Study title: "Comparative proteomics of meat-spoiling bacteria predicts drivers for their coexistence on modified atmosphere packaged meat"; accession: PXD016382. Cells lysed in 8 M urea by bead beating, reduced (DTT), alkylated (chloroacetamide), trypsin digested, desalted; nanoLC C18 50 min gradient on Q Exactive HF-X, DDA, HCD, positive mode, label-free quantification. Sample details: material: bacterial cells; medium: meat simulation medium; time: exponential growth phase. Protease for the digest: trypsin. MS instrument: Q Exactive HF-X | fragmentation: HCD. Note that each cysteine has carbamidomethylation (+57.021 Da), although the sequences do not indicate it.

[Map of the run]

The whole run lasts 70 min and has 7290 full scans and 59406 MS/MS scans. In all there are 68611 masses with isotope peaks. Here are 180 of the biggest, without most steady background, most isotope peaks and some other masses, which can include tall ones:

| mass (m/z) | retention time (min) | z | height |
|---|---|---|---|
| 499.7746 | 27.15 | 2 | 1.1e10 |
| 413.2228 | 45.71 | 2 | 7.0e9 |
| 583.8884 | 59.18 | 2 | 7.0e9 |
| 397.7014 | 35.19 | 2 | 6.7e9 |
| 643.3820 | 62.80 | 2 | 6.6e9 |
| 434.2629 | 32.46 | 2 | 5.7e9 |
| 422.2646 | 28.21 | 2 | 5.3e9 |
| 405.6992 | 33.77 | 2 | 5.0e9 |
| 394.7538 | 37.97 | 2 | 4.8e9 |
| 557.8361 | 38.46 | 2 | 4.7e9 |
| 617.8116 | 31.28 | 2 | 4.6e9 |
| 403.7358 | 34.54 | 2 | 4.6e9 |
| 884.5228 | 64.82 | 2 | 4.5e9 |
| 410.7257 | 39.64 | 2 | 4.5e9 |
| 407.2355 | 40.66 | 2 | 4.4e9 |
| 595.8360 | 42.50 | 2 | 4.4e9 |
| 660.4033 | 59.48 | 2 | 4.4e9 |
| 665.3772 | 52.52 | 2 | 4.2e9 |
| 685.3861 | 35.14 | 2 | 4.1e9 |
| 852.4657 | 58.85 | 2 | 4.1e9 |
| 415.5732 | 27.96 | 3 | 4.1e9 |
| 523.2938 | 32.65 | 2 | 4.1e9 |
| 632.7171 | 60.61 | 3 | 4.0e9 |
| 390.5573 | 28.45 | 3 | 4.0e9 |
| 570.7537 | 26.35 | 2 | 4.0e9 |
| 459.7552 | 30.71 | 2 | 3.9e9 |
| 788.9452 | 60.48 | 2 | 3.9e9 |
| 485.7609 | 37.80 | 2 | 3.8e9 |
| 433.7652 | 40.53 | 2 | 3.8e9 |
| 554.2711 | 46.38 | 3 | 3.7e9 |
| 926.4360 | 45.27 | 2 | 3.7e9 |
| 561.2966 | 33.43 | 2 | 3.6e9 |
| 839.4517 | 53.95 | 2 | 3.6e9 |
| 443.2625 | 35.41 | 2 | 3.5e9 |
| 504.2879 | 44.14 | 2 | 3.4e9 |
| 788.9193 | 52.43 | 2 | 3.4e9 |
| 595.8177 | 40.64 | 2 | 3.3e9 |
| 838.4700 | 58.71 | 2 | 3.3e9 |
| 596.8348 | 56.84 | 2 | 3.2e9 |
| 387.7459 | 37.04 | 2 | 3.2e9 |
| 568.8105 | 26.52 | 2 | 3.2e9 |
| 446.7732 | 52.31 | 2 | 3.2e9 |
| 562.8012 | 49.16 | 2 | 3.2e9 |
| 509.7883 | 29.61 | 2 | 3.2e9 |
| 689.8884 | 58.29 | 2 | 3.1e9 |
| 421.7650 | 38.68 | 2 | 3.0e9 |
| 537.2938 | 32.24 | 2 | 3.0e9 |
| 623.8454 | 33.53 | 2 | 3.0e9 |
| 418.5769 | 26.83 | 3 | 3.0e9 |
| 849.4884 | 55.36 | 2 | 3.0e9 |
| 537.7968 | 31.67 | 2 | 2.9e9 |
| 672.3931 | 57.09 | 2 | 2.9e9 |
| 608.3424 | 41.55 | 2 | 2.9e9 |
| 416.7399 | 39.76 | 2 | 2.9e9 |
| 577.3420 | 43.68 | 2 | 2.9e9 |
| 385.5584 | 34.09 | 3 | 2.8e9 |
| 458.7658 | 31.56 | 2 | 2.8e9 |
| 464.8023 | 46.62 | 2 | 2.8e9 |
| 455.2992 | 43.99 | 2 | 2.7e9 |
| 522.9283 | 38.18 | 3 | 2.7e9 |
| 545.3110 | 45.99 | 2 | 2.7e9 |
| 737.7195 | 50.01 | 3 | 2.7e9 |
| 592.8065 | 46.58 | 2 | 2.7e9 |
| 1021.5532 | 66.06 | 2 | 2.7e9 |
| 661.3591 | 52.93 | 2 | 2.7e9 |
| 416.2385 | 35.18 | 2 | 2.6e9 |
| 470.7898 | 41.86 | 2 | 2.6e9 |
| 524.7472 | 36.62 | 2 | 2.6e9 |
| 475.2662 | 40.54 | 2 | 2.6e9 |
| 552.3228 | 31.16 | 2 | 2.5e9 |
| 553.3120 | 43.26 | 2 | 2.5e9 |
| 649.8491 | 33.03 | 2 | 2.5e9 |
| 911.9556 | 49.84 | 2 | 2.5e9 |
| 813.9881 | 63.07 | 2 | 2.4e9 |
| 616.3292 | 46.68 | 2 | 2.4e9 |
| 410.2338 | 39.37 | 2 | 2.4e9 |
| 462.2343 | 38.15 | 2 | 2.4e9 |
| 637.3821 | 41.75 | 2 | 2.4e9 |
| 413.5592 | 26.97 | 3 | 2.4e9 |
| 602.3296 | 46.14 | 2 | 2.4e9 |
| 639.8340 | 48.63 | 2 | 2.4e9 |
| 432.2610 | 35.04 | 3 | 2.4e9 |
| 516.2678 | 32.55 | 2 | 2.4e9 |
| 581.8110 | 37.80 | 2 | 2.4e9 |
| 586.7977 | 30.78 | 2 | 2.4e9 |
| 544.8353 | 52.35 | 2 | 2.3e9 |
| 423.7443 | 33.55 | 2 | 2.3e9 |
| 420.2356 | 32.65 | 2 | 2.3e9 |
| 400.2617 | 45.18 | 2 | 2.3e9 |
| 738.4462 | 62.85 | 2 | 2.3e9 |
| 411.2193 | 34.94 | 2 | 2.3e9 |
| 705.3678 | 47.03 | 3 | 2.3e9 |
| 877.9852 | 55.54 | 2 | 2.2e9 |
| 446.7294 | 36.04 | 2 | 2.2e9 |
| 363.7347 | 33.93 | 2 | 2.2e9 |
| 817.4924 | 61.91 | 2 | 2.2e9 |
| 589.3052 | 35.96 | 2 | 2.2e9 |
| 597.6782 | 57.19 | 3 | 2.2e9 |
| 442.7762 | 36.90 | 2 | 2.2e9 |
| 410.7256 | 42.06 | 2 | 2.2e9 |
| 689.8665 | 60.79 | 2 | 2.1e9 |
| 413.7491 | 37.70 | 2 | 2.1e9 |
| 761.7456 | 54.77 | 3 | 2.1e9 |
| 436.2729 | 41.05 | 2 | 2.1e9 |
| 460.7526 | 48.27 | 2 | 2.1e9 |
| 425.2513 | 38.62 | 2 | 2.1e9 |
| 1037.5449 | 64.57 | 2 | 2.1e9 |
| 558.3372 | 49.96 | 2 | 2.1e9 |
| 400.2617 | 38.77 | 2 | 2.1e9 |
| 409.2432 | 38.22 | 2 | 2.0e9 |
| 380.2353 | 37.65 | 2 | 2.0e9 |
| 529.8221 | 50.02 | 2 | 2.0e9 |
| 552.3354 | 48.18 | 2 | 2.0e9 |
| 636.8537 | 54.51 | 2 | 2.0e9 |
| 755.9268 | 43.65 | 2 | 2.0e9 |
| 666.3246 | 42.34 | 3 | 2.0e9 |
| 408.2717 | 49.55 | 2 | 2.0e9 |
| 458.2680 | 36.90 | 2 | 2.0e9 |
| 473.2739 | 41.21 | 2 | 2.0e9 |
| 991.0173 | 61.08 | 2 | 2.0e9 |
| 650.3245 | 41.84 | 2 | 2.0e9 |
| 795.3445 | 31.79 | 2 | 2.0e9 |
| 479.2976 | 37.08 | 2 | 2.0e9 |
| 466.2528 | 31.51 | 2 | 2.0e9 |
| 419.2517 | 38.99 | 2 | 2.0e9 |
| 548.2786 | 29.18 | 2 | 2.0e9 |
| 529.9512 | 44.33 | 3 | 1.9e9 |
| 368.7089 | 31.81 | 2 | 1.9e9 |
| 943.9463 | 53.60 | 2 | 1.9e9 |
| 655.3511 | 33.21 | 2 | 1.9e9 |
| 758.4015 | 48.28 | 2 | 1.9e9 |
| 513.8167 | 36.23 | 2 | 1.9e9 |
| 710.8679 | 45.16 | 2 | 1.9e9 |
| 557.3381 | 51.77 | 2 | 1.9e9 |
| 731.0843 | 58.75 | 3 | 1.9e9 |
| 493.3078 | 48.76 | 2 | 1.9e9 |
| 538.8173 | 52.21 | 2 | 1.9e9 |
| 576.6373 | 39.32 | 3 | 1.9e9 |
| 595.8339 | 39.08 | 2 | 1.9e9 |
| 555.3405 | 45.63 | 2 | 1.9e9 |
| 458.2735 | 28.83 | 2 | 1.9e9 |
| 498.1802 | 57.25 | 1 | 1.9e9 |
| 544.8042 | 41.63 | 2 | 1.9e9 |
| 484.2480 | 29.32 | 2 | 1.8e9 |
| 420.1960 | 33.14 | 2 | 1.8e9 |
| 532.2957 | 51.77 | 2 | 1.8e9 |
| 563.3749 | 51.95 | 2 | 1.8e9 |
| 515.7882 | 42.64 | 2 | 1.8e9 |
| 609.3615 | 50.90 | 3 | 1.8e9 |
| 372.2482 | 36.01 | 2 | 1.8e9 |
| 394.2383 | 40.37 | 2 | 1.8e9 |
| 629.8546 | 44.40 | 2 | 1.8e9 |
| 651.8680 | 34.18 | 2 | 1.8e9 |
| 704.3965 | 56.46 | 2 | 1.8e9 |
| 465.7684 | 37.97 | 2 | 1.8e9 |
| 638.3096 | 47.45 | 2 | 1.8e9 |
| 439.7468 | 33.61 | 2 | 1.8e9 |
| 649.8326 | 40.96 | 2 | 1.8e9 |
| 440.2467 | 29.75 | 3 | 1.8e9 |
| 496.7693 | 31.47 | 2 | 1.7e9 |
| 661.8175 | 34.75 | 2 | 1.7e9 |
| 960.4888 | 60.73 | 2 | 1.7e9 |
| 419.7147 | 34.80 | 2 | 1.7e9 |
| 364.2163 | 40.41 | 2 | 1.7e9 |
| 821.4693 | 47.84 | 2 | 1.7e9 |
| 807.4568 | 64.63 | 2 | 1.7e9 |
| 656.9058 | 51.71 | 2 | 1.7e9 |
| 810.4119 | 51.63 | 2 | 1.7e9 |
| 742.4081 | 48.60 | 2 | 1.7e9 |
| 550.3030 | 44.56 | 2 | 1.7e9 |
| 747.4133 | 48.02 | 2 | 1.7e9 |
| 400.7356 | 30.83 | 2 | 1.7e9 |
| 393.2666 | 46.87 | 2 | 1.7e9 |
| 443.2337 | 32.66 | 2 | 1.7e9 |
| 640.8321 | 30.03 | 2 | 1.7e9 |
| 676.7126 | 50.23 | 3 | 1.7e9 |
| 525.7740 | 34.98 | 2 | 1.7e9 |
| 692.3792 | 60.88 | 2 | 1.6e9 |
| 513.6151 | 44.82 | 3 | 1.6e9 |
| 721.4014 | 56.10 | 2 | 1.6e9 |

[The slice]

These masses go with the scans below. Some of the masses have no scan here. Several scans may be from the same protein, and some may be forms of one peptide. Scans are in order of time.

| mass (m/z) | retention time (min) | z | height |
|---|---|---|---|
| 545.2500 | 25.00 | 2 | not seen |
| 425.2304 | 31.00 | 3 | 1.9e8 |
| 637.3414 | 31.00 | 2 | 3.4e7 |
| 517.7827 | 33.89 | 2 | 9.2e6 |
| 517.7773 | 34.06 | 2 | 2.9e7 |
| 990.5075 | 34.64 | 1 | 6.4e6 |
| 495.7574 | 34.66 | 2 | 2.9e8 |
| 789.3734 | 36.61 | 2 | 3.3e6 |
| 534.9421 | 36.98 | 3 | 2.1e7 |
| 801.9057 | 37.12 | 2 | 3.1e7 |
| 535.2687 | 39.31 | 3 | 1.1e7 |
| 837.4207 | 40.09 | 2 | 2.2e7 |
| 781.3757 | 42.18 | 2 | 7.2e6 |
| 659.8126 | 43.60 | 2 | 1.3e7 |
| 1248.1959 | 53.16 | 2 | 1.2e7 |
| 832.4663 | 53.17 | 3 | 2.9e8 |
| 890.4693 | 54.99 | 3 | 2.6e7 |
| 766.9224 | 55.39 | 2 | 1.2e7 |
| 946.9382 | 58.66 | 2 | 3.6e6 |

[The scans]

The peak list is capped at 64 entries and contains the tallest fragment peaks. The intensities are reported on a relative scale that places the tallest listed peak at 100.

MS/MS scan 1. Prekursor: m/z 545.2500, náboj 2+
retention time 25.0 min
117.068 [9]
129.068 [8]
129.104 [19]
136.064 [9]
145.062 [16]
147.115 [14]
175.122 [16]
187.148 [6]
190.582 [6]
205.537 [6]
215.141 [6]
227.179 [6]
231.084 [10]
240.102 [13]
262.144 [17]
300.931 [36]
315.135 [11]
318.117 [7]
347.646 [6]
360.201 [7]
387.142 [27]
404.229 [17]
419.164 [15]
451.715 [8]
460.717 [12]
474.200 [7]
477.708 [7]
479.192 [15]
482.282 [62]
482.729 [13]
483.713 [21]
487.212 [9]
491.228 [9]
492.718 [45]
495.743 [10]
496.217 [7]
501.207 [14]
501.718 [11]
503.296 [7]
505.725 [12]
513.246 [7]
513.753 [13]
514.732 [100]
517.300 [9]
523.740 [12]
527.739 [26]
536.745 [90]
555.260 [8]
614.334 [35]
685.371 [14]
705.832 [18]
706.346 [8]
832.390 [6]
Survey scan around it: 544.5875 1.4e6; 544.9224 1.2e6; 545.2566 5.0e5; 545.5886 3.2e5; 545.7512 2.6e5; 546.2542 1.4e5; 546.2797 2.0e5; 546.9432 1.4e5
What it could be: unidentified

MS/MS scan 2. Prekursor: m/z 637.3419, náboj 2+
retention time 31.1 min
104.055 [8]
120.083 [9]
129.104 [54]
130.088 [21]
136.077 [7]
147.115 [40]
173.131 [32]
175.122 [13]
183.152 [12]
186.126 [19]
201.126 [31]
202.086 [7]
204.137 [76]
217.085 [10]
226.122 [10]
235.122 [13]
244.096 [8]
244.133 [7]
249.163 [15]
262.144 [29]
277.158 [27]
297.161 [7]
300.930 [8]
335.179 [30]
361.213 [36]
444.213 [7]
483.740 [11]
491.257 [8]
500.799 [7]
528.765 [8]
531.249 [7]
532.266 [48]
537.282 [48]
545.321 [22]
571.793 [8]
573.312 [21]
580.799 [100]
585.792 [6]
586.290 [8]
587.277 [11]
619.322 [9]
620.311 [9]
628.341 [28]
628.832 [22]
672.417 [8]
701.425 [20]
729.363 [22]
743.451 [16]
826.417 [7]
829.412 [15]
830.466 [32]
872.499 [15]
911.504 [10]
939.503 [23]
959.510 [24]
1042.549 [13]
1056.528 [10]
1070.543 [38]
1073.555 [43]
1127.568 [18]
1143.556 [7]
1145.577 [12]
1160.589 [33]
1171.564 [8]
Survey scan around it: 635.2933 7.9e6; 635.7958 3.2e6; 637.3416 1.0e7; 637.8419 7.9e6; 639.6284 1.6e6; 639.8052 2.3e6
What it could be: {"LSNEERPLMGK": 0.99}
From: Phenylalanine--tRNA ligase alpha subunit (pheS, A0A1D2K9T7)
Interpreted peaks:
104.055  immonium M
129.104  y1-H2O+
130.088  y1-NH3+
147.115  y1+
173.131  a2+
186.126  y2-H2O+
201.126  b2+
202.086  internal SN
204.137  y2+
244.096  internal NE
297.161  b3-H2O+
335.179  y3+
444.213  b4+
528.765  y9-NH3++
537.282  y9++
545.321  y5+
571.793  y10-H2O++
580.799  y10++
628.341  prec-H2O++
628.832  prec-NH3++
701.425  y6+
729.363  b6+
826.417  b7+
830.466  y7+
911.504  a8+
939.503  b8+
959.510  y8+
1042.549  a9+
1056.528  y9-NH3+
1070.543  b9+
1073.555  y9+
1127.568  b10+
1143.556  y10-NH3+
1160.589  y10+

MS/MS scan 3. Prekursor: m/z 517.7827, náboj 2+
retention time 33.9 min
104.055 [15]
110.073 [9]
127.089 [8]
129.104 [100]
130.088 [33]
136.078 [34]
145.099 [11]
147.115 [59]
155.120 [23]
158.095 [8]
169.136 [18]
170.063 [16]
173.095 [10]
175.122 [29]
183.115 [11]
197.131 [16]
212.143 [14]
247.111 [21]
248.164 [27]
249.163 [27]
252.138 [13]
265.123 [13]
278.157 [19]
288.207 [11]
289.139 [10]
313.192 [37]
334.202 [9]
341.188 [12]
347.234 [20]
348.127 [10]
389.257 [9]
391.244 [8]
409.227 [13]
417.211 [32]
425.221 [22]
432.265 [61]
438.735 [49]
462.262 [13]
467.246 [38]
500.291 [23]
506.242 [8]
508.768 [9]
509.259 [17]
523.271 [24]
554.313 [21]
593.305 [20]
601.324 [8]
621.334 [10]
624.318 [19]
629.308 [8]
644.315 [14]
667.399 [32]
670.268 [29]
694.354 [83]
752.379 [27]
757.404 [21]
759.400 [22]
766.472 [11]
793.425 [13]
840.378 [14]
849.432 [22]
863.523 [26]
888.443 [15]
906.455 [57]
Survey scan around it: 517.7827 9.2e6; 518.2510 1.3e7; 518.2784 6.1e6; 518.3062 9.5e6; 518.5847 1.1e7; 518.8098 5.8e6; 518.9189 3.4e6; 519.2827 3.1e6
What it could be: {"KGPMTEIMK": 0.99}
From: Phenylalanine--tRNA ligase alpha subunit (pheS, A0A1D2K9T7)
Interpreted peaks:
104.055  immonium M
129.104  y1-H2O+
130.088  y1-NH3+
147.115  y1+
278.157  y2+
391.244  y3+
425.221  y7++
508.768  prec-H2O++
621.334  y5+
644.315  b6+
752.379  y6+
757.404  b7+
849.432  y7+
888.443  b8+
906.455  y8+

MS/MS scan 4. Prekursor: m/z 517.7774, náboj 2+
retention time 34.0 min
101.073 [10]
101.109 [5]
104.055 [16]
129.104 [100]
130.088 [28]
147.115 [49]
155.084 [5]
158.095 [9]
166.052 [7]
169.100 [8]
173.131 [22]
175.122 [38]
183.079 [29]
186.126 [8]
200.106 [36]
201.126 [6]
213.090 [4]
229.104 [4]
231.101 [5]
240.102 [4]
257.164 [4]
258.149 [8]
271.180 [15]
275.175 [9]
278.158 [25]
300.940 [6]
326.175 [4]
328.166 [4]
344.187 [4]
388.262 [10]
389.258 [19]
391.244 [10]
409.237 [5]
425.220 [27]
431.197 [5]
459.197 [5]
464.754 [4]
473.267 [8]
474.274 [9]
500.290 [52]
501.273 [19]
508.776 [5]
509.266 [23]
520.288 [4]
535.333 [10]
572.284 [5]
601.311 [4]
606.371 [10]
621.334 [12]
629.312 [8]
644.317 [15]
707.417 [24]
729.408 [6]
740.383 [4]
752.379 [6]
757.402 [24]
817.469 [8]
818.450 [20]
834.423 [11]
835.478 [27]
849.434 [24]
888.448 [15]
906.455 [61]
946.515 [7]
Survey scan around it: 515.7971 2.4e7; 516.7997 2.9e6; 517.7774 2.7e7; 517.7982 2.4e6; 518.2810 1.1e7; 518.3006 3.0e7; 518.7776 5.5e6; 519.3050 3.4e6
The same precursor as scan 3 and at about the same time. The peaks in common include that scan's y1+, y2+, y3+, y5+, y6+, y7+, y7++ and y8+.
What it could be: {"KGPMTEIMK": 0.90}
From: Phenylalanine--tRNA ligase alpha subunit (pheS, A0A1D2K9T7)
Interpreted peaks:
101.109  a1+
104.055  immonium M
129.104  y1-H2O+
130.088  y1-NH3+
147.115  y1+
169.100  b2-NH3+
186.126  b2+
278.158  y2+
326.175  internal TEI-H2O
344.187  internal TEI
391.244  y3+
425.220  y7++
459.197  internal PMTE
508.776  prec-H2O++
509.266  prec-NH3++
520.288  y4+
572.284  internal PMTEI
621.334  y5+
644.317  b6+
729.408  a7+
740.383  b7-NH3+
752.379  y6+
757.402  b7+
849.434  y7+
888.448  b8+
906.455  y8+

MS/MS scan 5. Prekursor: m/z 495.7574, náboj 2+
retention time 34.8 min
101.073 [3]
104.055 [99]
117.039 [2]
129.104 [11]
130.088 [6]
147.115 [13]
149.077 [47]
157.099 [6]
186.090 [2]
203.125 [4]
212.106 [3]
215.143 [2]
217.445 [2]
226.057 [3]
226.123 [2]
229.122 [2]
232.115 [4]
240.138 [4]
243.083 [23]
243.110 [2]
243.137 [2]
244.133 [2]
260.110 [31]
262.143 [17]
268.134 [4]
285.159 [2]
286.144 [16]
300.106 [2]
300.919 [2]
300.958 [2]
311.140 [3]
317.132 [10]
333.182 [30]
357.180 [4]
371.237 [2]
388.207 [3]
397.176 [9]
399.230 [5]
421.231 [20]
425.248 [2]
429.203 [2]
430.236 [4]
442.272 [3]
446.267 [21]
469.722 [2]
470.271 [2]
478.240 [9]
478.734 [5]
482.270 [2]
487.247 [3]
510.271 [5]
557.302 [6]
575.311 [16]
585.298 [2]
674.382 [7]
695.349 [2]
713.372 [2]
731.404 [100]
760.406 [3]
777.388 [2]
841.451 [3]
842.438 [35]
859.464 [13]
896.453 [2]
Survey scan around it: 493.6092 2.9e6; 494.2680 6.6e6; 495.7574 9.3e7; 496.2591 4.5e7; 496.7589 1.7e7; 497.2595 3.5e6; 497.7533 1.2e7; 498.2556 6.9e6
What it could be: {"MQGVEIADK": 0.99}
From: DNA-directed RNA polymerase subunit beta' (rpoC, A0A1D2KGW4)
Interpreted peaks:
101.073  immonium Q
104.055  immonium M
129.104  y1-H2O+
130.088  y1-NH3+
147.115  y1+
157.099  internal GV
186.090  internal QG
215.143  internal EI-CO
229.122  internal VE
232.115  a2+
243.083  b2-NH3+
243.137  internal EI
244.133  y2-H2O+
260.110  b2+
262.143  y2+
268.134  internal GVE-H2O
285.159  internal QGV
286.144  internal GVE
300.106  b3-NH3+
317.132  b3+
333.182  y3+
399.230  internal GVEI
421.231  y8-H2O++
429.203  internal EIAD
430.236  y8++
446.267  y4+
487.247  prec-NH3++
557.302  y5-H2O+
575.311  y5+
674.382  y6+
731.404  y7+
841.451  y8-H2O+
842.438  y8-NH3+
859.464  y8+

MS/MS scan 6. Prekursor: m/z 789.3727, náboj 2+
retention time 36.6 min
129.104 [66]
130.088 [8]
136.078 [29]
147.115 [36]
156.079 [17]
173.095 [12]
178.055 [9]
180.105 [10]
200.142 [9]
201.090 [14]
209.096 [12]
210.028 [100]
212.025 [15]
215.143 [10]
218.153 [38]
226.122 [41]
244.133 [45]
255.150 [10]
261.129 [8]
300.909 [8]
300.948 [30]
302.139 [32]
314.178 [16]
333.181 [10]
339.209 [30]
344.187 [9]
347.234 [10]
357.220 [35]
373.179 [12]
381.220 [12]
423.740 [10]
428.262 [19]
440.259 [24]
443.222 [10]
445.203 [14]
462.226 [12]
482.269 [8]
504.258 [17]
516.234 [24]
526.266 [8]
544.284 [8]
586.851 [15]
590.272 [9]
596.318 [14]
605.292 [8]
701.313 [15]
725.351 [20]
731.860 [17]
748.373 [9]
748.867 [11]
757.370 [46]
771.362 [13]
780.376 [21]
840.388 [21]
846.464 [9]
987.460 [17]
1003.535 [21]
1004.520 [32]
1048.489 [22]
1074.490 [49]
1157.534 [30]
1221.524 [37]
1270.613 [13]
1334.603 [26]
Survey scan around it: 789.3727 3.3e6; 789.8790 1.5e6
What it could be: {"DKLM[Oxidation]SFDENTYAK": 0.99}
From: 3-keto-disaccharide hydrolase domain-containing protein (CNY62_00800, A0A291KJ21)
Interpreted peaks:
129.104  y1-H2O+
130.088  y1-NH3+
136.078  immonium Y
147.115  y1+
200.142  y2-H2O+
218.153  y2+
226.122  b2-H2O+
244.133  b2+
339.209  b3-H2O+
357.220  b3+
381.220  y3+
440.259  b4-CH4SO+
482.269  y4+
504.258  b4+
596.318  y5+
725.351  y6+
731.860  y12++
757.370  prec-CH4SO++
780.376  prec-H2O++
840.388  y7+
987.460  y8+
1074.490  y9+
1157.534  y10-CH4SO+
1221.524  y10+
1270.613  y11-CH4SO+
1334.603  y11+

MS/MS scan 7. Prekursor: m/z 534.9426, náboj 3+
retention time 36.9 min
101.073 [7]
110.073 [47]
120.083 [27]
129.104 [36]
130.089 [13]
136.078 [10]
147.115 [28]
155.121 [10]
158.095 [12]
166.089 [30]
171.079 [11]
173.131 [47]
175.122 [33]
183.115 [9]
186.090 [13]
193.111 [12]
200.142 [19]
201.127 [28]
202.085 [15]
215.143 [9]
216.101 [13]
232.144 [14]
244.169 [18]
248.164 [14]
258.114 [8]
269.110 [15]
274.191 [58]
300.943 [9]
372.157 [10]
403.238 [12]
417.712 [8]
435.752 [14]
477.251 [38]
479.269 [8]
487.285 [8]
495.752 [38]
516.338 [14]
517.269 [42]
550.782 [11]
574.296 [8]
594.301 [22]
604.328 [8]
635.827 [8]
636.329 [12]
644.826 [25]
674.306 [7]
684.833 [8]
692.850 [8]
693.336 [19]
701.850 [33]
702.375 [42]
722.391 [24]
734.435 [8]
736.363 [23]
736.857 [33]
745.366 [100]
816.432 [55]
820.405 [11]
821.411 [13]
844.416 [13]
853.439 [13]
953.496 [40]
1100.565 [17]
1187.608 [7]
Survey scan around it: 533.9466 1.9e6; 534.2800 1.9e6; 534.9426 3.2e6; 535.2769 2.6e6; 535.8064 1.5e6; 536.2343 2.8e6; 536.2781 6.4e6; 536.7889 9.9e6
What it could be: {"ISNTSFHNGEIEVR": 0.99}
From: 3-keto-disaccharide hydrolase domain-containing protein (CNY62_00800, A0A291KJ21)
Interpreted peaks:
110.073  immonium H
120.083  immonium F
158.095  y1-NH3+
173.131  a2+
175.122  y1+
183.115  b2-H2O+
201.127  b2+
202.085  internal SN
216.101  internal NT
274.191  y2+
403.238  y3+
477.251  y8++
550.782  y9++
594.301  y10++
635.827  y11-H2O++
644.826  y11++
692.850  y12-H2O++
693.336  y12-NH3++
701.850  y12++
736.363  y13-H2O++
736.857  y13-NH3++
745.366  y13++
816.432  y7+
953.496  y8+
1100.565  y9+
1187.608  y10+

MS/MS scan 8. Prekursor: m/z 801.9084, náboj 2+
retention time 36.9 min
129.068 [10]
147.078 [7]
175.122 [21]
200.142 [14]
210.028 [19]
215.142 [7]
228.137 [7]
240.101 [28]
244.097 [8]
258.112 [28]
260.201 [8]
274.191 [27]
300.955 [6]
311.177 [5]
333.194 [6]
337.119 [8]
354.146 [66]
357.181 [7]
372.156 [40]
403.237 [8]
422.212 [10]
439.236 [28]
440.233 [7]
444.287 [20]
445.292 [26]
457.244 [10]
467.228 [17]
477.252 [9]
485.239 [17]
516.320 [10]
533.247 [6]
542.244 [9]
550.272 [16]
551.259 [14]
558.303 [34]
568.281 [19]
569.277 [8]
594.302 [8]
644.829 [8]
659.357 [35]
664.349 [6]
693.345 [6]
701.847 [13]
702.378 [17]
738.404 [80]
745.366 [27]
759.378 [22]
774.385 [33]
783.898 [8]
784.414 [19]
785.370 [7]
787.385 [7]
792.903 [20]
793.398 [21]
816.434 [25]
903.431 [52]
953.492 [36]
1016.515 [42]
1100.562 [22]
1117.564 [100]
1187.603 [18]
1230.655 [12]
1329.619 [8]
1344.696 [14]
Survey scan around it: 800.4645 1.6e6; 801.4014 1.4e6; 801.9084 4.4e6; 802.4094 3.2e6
The same neutral mass as scan 7, at another charge and at about the same time. Recurring here: scan 7's y8+, y8++, y9+, y10+, y10++, y11++, y12++ and y13++.
What it could be: {"ISNTSFHNGEIEVR": 0.99}
From: 3-keto-disaccharide hydrolase domain-containing protein (CNY62_00800, A0A291KJ21)
Interpreted peaks:
175.122  y1+
274.191  y2+
403.237  y3+
477.252  y8++
485.239  b5-H2O+
516.320  y4+
594.302  y10++
644.829  y11++
701.847  y12++
745.366  y13++
787.385  b7+
792.903  prec-H2O++
793.398  prec-NH3++
816.434  y7+
953.492  y8+
1100.562  y9+
1187.603  y10+
1329.619  b12+
Looks chimeric with: EQNITLEDTPQGTR, charge 2, m/z 801.39; its peaks: b2+ 258.112, y3+ 333.194, b3+ 372.156, y5+ 558.303, y6+ 659.357, y7+ 774.385, y8+ 903.431, y9+ 1016.515, y10+ 1117.564, y11+ 1230.655, y12+ 1344.696

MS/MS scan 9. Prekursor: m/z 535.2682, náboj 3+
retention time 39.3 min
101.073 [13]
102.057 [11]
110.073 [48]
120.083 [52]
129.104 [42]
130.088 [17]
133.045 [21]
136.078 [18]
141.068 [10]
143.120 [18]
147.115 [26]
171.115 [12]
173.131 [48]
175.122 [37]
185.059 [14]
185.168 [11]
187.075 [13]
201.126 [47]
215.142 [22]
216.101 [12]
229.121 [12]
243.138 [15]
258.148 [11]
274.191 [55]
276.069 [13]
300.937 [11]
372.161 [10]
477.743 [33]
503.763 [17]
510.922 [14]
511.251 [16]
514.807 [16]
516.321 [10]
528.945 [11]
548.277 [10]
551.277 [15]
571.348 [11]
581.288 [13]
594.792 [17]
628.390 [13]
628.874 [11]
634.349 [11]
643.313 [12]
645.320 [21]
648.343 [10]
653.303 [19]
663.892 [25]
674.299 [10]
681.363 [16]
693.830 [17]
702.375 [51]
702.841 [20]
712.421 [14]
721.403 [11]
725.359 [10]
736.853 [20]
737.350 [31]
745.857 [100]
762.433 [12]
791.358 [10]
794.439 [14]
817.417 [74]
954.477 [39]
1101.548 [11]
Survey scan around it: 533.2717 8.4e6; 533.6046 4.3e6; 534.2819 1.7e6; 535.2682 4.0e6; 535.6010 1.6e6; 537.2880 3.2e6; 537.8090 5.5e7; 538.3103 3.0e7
Against scan 7, the neutral mass is about 0.98 Da heavier. The peaks in common include that scan's b2+, y1+ and y2+. Moved by the same mass, divided by the ion's charge: that scan's y7+ to 817.417, y8+ to 954.477, y8++ to 477.743, y9+ to 1101.548, y9++ to 551.277.
What it could be: {"ISNTSFHN[Deamidated]GEIEVR": 0.99}
From: 3-keto-disaccharide hydrolase domain-containing protein (CNY62_00800, A0A291KJ21)
Interpreted peaks:
102.057  immonium E
110.073  immonium H
120.083  immonium F
173.131  a2+
175.122  y1+
187.075  internal GE
201.126  b2+
215.142  internal EI-CO
216.101  internal NT
229.121  internal EV
243.138  internal EI
274.191  y2+
477.743  y8++
516.321  y4+
551.277  y9++
594.792  y10++
645.320  y11++
693.830  y12-NH3++
736.853  y13-H2O++
737.350  y13-NH3++
745.857  y13++
817.417  y7+
954.477  y8+
1101.548  y9+

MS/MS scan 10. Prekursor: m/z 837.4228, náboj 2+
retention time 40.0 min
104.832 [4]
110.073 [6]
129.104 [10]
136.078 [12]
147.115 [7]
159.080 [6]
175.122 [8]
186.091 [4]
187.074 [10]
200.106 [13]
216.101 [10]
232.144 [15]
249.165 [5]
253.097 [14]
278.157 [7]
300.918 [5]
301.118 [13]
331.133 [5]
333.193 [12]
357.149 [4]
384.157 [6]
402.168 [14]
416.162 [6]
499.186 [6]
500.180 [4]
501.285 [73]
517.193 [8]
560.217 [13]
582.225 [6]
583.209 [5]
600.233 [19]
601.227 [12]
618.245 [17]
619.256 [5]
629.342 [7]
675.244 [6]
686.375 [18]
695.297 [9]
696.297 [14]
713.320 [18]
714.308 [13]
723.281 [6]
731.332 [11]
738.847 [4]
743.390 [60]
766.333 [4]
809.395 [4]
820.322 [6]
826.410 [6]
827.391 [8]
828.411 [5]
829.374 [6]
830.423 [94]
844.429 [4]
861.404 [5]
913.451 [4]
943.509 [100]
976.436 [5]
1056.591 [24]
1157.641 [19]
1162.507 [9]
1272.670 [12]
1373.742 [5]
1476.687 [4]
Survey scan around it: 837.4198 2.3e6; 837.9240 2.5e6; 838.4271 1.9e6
What it could be: {"DANTDTILSGGQPATGR": 0.99}
From: DNA-directed RNA polymerase subunit beta' (rpoC, A0A1D2KGW4)
Interpreted peaks:
159.080  a2+
175.122  y1+
186.091  internal AN
187.074  b2+
216.101  internal NT
232.144  y2+
301.118  b3+
333.193  y3+
384.157  b4-H2O+
402.168  b4+
499.186  b5-H2O+
501.285  y5+
517.193  b5+
600.233  b6-H2O+
618.245  b6+
629.342  y6+
713.320  b7-H2O+
714.308  b7-NH3+
731.332  b7+
743.390  y8+
826.410  b8-H2O+
827.391  b8-NH3+
828.411  prec-H2O++
830.423  y9+
943.509  y10+
1056.591  y11+
1157.641  y12+
1272.670  y13+

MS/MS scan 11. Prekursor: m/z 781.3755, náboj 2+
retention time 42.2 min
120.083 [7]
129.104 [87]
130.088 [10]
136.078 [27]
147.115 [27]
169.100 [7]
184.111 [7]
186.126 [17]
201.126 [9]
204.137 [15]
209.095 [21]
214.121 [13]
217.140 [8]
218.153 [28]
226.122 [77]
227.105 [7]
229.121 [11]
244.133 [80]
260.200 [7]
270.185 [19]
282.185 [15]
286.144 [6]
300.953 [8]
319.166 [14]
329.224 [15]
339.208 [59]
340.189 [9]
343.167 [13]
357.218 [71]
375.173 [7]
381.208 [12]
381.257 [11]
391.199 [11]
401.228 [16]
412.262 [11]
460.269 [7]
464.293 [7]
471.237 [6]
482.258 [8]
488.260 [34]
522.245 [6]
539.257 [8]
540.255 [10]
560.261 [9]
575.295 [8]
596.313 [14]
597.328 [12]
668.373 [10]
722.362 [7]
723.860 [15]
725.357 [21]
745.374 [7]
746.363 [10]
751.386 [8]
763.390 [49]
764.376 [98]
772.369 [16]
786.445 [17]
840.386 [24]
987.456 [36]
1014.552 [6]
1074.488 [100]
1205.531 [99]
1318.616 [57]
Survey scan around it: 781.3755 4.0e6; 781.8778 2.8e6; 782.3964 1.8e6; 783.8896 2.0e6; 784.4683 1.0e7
Compared with scan 6, the neutral mass is about 15.99 Da lighter. Shared peaks include scan 6's b3+, y1+, y2+, y5+, y6+, y7+, y8+ and y9+. Shifted by that mass, divided by the ion's charge: that scan's b4+ to 488.260, y10+ to 1205.531, y11+ to 1318.616, y12++ to 723.860.
What it could be: {"DKLMSFDENTYAK": 0.99}
From: 3-keto-disaccharide hydrolase domain-containing protein (CNY62_00800, A0A291KJ21)
Interpreted peaks:
120.083  immonium F
129.104  y1-H2O+
130.088  y1-NH3+
136.078  immonium Y
147.115  y1+
201.126  y2-NH3+
218.153  y2+
226.122  b2-H2O+
227.105  b2-NH3+
244.133  b2+
329.224  a3+
339.208  b3-H2O+
340.189  b3-NH3+
357.218  b3+
471.237  b4-NH3+
488.260  b4+
575.295  b5+
596.313  y5+
722.362  b6+
723.860  y12++
725.357  y6+
772.369  prec-H2O++
840.386  y7+
987.456  y8+
1074.488  y9+
1205.531  y10+
1318.616  y11+

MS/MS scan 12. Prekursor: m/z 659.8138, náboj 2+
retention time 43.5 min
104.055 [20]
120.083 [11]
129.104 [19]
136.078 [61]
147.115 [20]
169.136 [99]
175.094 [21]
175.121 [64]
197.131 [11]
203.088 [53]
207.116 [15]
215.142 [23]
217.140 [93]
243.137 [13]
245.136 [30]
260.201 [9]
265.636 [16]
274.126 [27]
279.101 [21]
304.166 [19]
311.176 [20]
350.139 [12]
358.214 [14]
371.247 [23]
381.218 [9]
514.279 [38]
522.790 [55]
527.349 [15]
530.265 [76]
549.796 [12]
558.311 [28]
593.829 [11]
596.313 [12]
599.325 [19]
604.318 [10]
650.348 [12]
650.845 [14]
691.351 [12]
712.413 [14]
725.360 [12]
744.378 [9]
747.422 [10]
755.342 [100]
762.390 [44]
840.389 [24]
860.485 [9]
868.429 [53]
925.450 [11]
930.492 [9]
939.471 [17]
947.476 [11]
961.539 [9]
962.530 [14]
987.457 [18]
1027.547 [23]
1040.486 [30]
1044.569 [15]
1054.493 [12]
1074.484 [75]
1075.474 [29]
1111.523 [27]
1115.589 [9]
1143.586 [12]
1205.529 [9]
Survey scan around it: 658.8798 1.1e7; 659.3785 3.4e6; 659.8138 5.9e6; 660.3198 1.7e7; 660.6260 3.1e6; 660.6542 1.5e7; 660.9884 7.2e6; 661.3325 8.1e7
Relative to scan 11, the neutral mass is about 243.12 Da lighter. Recurring here: that scan's y1+, y5+, y6+, y7+, y8+, y9+ and y10+. Shifted by that mass: that scan's b4+ to 245.136 (b2+ here).
What it could be: {"LMSFDENTYAK": 0.99}
From: 3-keto-disaccharide hydrolase domain-containing protein (CNY62_00800, A0A291KJ21)
Interpreted peaks:
104.055  immonium M
120.083  immonium F
129.104  y1-H2O+
136.078  immonium Y
147.115  y1+
217.140  a2+
245.136  b2+
350.139  internal SFD
381.218  y3+
596.313  y5+
725.360  y6+
840.389  y7+
987.457  y8+
1074.484  y9+
1205.529  y10+

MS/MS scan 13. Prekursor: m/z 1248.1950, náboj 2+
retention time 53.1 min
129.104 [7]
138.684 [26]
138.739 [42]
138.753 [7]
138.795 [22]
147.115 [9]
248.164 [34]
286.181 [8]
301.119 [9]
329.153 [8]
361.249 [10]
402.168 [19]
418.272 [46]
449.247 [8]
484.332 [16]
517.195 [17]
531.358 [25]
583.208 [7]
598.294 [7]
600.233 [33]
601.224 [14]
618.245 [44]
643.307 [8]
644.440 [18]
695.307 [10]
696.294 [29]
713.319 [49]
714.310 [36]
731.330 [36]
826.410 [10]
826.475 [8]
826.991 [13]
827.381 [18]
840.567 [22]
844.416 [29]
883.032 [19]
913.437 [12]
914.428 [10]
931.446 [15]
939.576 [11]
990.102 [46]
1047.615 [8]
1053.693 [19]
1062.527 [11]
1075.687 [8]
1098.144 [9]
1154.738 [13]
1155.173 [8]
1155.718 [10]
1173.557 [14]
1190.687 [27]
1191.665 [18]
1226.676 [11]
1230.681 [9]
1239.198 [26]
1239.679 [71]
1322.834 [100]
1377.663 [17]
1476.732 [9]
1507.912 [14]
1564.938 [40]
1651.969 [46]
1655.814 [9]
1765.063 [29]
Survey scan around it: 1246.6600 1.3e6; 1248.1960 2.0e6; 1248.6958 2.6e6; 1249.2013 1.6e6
Against scan 10, the neutral mass is about 821.54 Da heavier. The peaks in common include that scan's b3+, b4+, b5+, b6+ and b7+. Moved by the same mass: scan 10's y2+ to 1053.693 (y10+ here), y3+ to 1154.738 (y11+ here), y5+ to 1322.834 (y13+ here), y8+ to 1564.938 (y16+ here), y9+ to 1651.969 (y17+ here).
What it could be: {"DANTDTILSGGQPATGRPVLLGITK": 0.99}
From: DNA-directed RNA polymerase subunit beta' (rpoC, A0A1D2KGW4)
Interpreted peaks:
129.104  y1-H2O+
147.115  y1+
248.164  y2+
301.119  b3+
361.249  y3+
402.168  b4+
418.272  y4+
517.195  b5+
531.358  y5+
600.233  b6-H2O+
601.224  b6-NH3+
618.245  b6+
644.440  y6+
713.319  b7-H2O+
714.310  b7-NH3+
731.330  b7+
826.410  b8-H2O+
840.567  y8+
844.416  b8+
883.032  y18++
913.437  b9-H2O+
914.428  b9-NH3+
931.446  b9+
939.576  y19++
990.102  y20++
1047.615  y21++
1053.693  y10+
1098.144  y22++
1154.738  y11+
1173.557  b12+
1190.687  y24++
1239.198  prec-H2O++
1239.679  prec-NH3++
1322.834  y13+
1507.912  y15+
1564.938  y16+
1651.969  y17+
1655.814  b17+
1765.063  y18+

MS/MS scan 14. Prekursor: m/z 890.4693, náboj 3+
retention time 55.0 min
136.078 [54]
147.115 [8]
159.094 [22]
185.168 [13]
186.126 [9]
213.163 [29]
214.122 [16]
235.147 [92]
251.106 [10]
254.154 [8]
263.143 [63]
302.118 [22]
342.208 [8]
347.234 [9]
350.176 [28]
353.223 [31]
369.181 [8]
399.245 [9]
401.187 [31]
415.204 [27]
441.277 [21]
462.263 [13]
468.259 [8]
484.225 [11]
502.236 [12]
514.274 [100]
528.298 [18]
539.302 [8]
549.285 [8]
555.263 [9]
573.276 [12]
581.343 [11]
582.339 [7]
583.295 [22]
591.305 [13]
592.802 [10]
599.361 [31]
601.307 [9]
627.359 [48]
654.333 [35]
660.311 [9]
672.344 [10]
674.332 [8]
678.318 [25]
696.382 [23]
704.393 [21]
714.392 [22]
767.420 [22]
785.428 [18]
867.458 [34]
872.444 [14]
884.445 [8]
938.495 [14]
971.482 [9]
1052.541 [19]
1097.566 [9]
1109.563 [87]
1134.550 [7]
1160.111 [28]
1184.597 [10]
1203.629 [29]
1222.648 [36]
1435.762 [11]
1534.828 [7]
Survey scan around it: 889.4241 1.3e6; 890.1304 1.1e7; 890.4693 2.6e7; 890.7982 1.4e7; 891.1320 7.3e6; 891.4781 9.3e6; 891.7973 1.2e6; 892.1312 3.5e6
What it could be: no confident match

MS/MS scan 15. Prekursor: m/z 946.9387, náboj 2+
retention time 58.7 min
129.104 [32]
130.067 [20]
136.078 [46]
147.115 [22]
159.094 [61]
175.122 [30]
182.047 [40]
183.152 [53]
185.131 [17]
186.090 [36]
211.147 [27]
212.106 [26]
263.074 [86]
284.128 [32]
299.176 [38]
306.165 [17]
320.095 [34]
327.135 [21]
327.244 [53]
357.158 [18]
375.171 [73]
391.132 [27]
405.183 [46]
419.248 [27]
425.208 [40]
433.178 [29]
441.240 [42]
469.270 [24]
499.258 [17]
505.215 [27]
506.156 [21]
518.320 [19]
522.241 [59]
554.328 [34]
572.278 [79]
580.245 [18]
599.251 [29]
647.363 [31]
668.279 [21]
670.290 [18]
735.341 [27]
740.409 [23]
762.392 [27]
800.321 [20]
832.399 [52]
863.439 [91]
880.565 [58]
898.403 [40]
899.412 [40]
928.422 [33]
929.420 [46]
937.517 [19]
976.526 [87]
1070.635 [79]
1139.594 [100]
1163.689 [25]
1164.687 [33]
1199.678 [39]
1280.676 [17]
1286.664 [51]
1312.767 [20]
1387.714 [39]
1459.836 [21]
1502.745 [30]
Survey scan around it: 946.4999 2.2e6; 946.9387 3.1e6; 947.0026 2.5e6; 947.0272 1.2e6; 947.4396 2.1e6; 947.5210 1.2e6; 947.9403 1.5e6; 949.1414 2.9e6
What it could be: {"DM[Oxidation]QDTFYITDEVLMR": 0.99}
From: Phenylalanine--tRNA ligase alpha subunit (pheS, A0A1D2K9T7)
Interpreted peaks:
136.078  immonium Y
175.122  y1+
263.074  b2+
306.165  y2+
327.135  b3-CH4SO+
391.132  b3+
419.248  y3+
518.320  y4+
647.363  y5+
762.392  y6+
863.439  y7+
976.526  y8+
1139.594  y9+
1286.664  y10+
1387.714  y11+
1502.745  y12+

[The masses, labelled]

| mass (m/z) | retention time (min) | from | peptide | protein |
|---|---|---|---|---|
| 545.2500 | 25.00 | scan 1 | no label | - |
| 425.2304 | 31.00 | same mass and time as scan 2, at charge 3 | LSNEERPLMGK | pheS |
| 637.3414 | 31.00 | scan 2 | LSNEERPLMGK | pheS |
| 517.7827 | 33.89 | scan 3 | KGPMTEIMK | pheS |
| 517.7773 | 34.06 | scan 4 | KGPMTEIMK | pheS |
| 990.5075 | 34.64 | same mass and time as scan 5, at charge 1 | MQGVEIADK | rpoC |
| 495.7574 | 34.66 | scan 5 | MQGVEIADK | rpoC |
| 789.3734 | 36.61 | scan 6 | DKLM[Oxidation]SFDENTYAK | 3-keto-disaccharide hydrolase domain-containing protein (A0A291KJ21) |
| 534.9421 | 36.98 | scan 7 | ISNTSFHNGEIEVR | 3-keto-disaccharide hydrolase domain-containing protein (A0A291KJ21) |
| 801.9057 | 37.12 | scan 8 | ISNTSFHNGEIEVR | 3-keto-disaccharide hydrolase domain-containing protein (A0A291KJ21) |
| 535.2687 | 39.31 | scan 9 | ISNTSFHN[Deamidated]GEIEVR | 3-keto-disaccharide hydrolase domain-containing protein (A0A291KJ21) |
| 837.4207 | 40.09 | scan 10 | DANTDTILSGGQPATGR | rpoC |
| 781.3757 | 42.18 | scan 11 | DKLMSFDENTYAK | 3-keto-disaccharide hydrolase domain-containing protein (A0A291KJ21) |
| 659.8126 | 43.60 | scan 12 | LMSFDENTYAK | 3-keto-disaccharide hydrolase domain-containing protein (A0A291KJ21) |
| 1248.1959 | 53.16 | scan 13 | DANTDTILSGGQPATGRPVLLGITK | rpoC |
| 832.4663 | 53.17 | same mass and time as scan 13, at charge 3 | DANTDTILSGGQPATGRPVLLGITK | rpoC |
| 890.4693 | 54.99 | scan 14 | no label | - |
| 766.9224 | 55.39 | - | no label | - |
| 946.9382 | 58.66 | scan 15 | DM[Oxidation]QDTFYITDEVLMR | pheS |

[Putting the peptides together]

- Scans 2, 3, 4 and 15: 3 peptides of Phenylalanine--tRNA ligase alpha subunit (pheS, A0A1D2K9T7). These scans cover residues 37-45, 50-60 and 155-169 of its 347 residues.
- Scans 5, 10 and 13: 3 peptides of DNA-directed RNA polymerase subunit beta' (rpoC, A0A1D2KGW4). These scans cover residues 1057-1065 and 1101-1125 of its 1201 residues.
- Scans 6, 7, 8, 9, 11 and 12: 3 peptides of 3-keto-disaccharide hydrolase domain-containing protein (CNY62_00800, A0A291KJ21). These scans cover residues 27-53 of its 197 residues.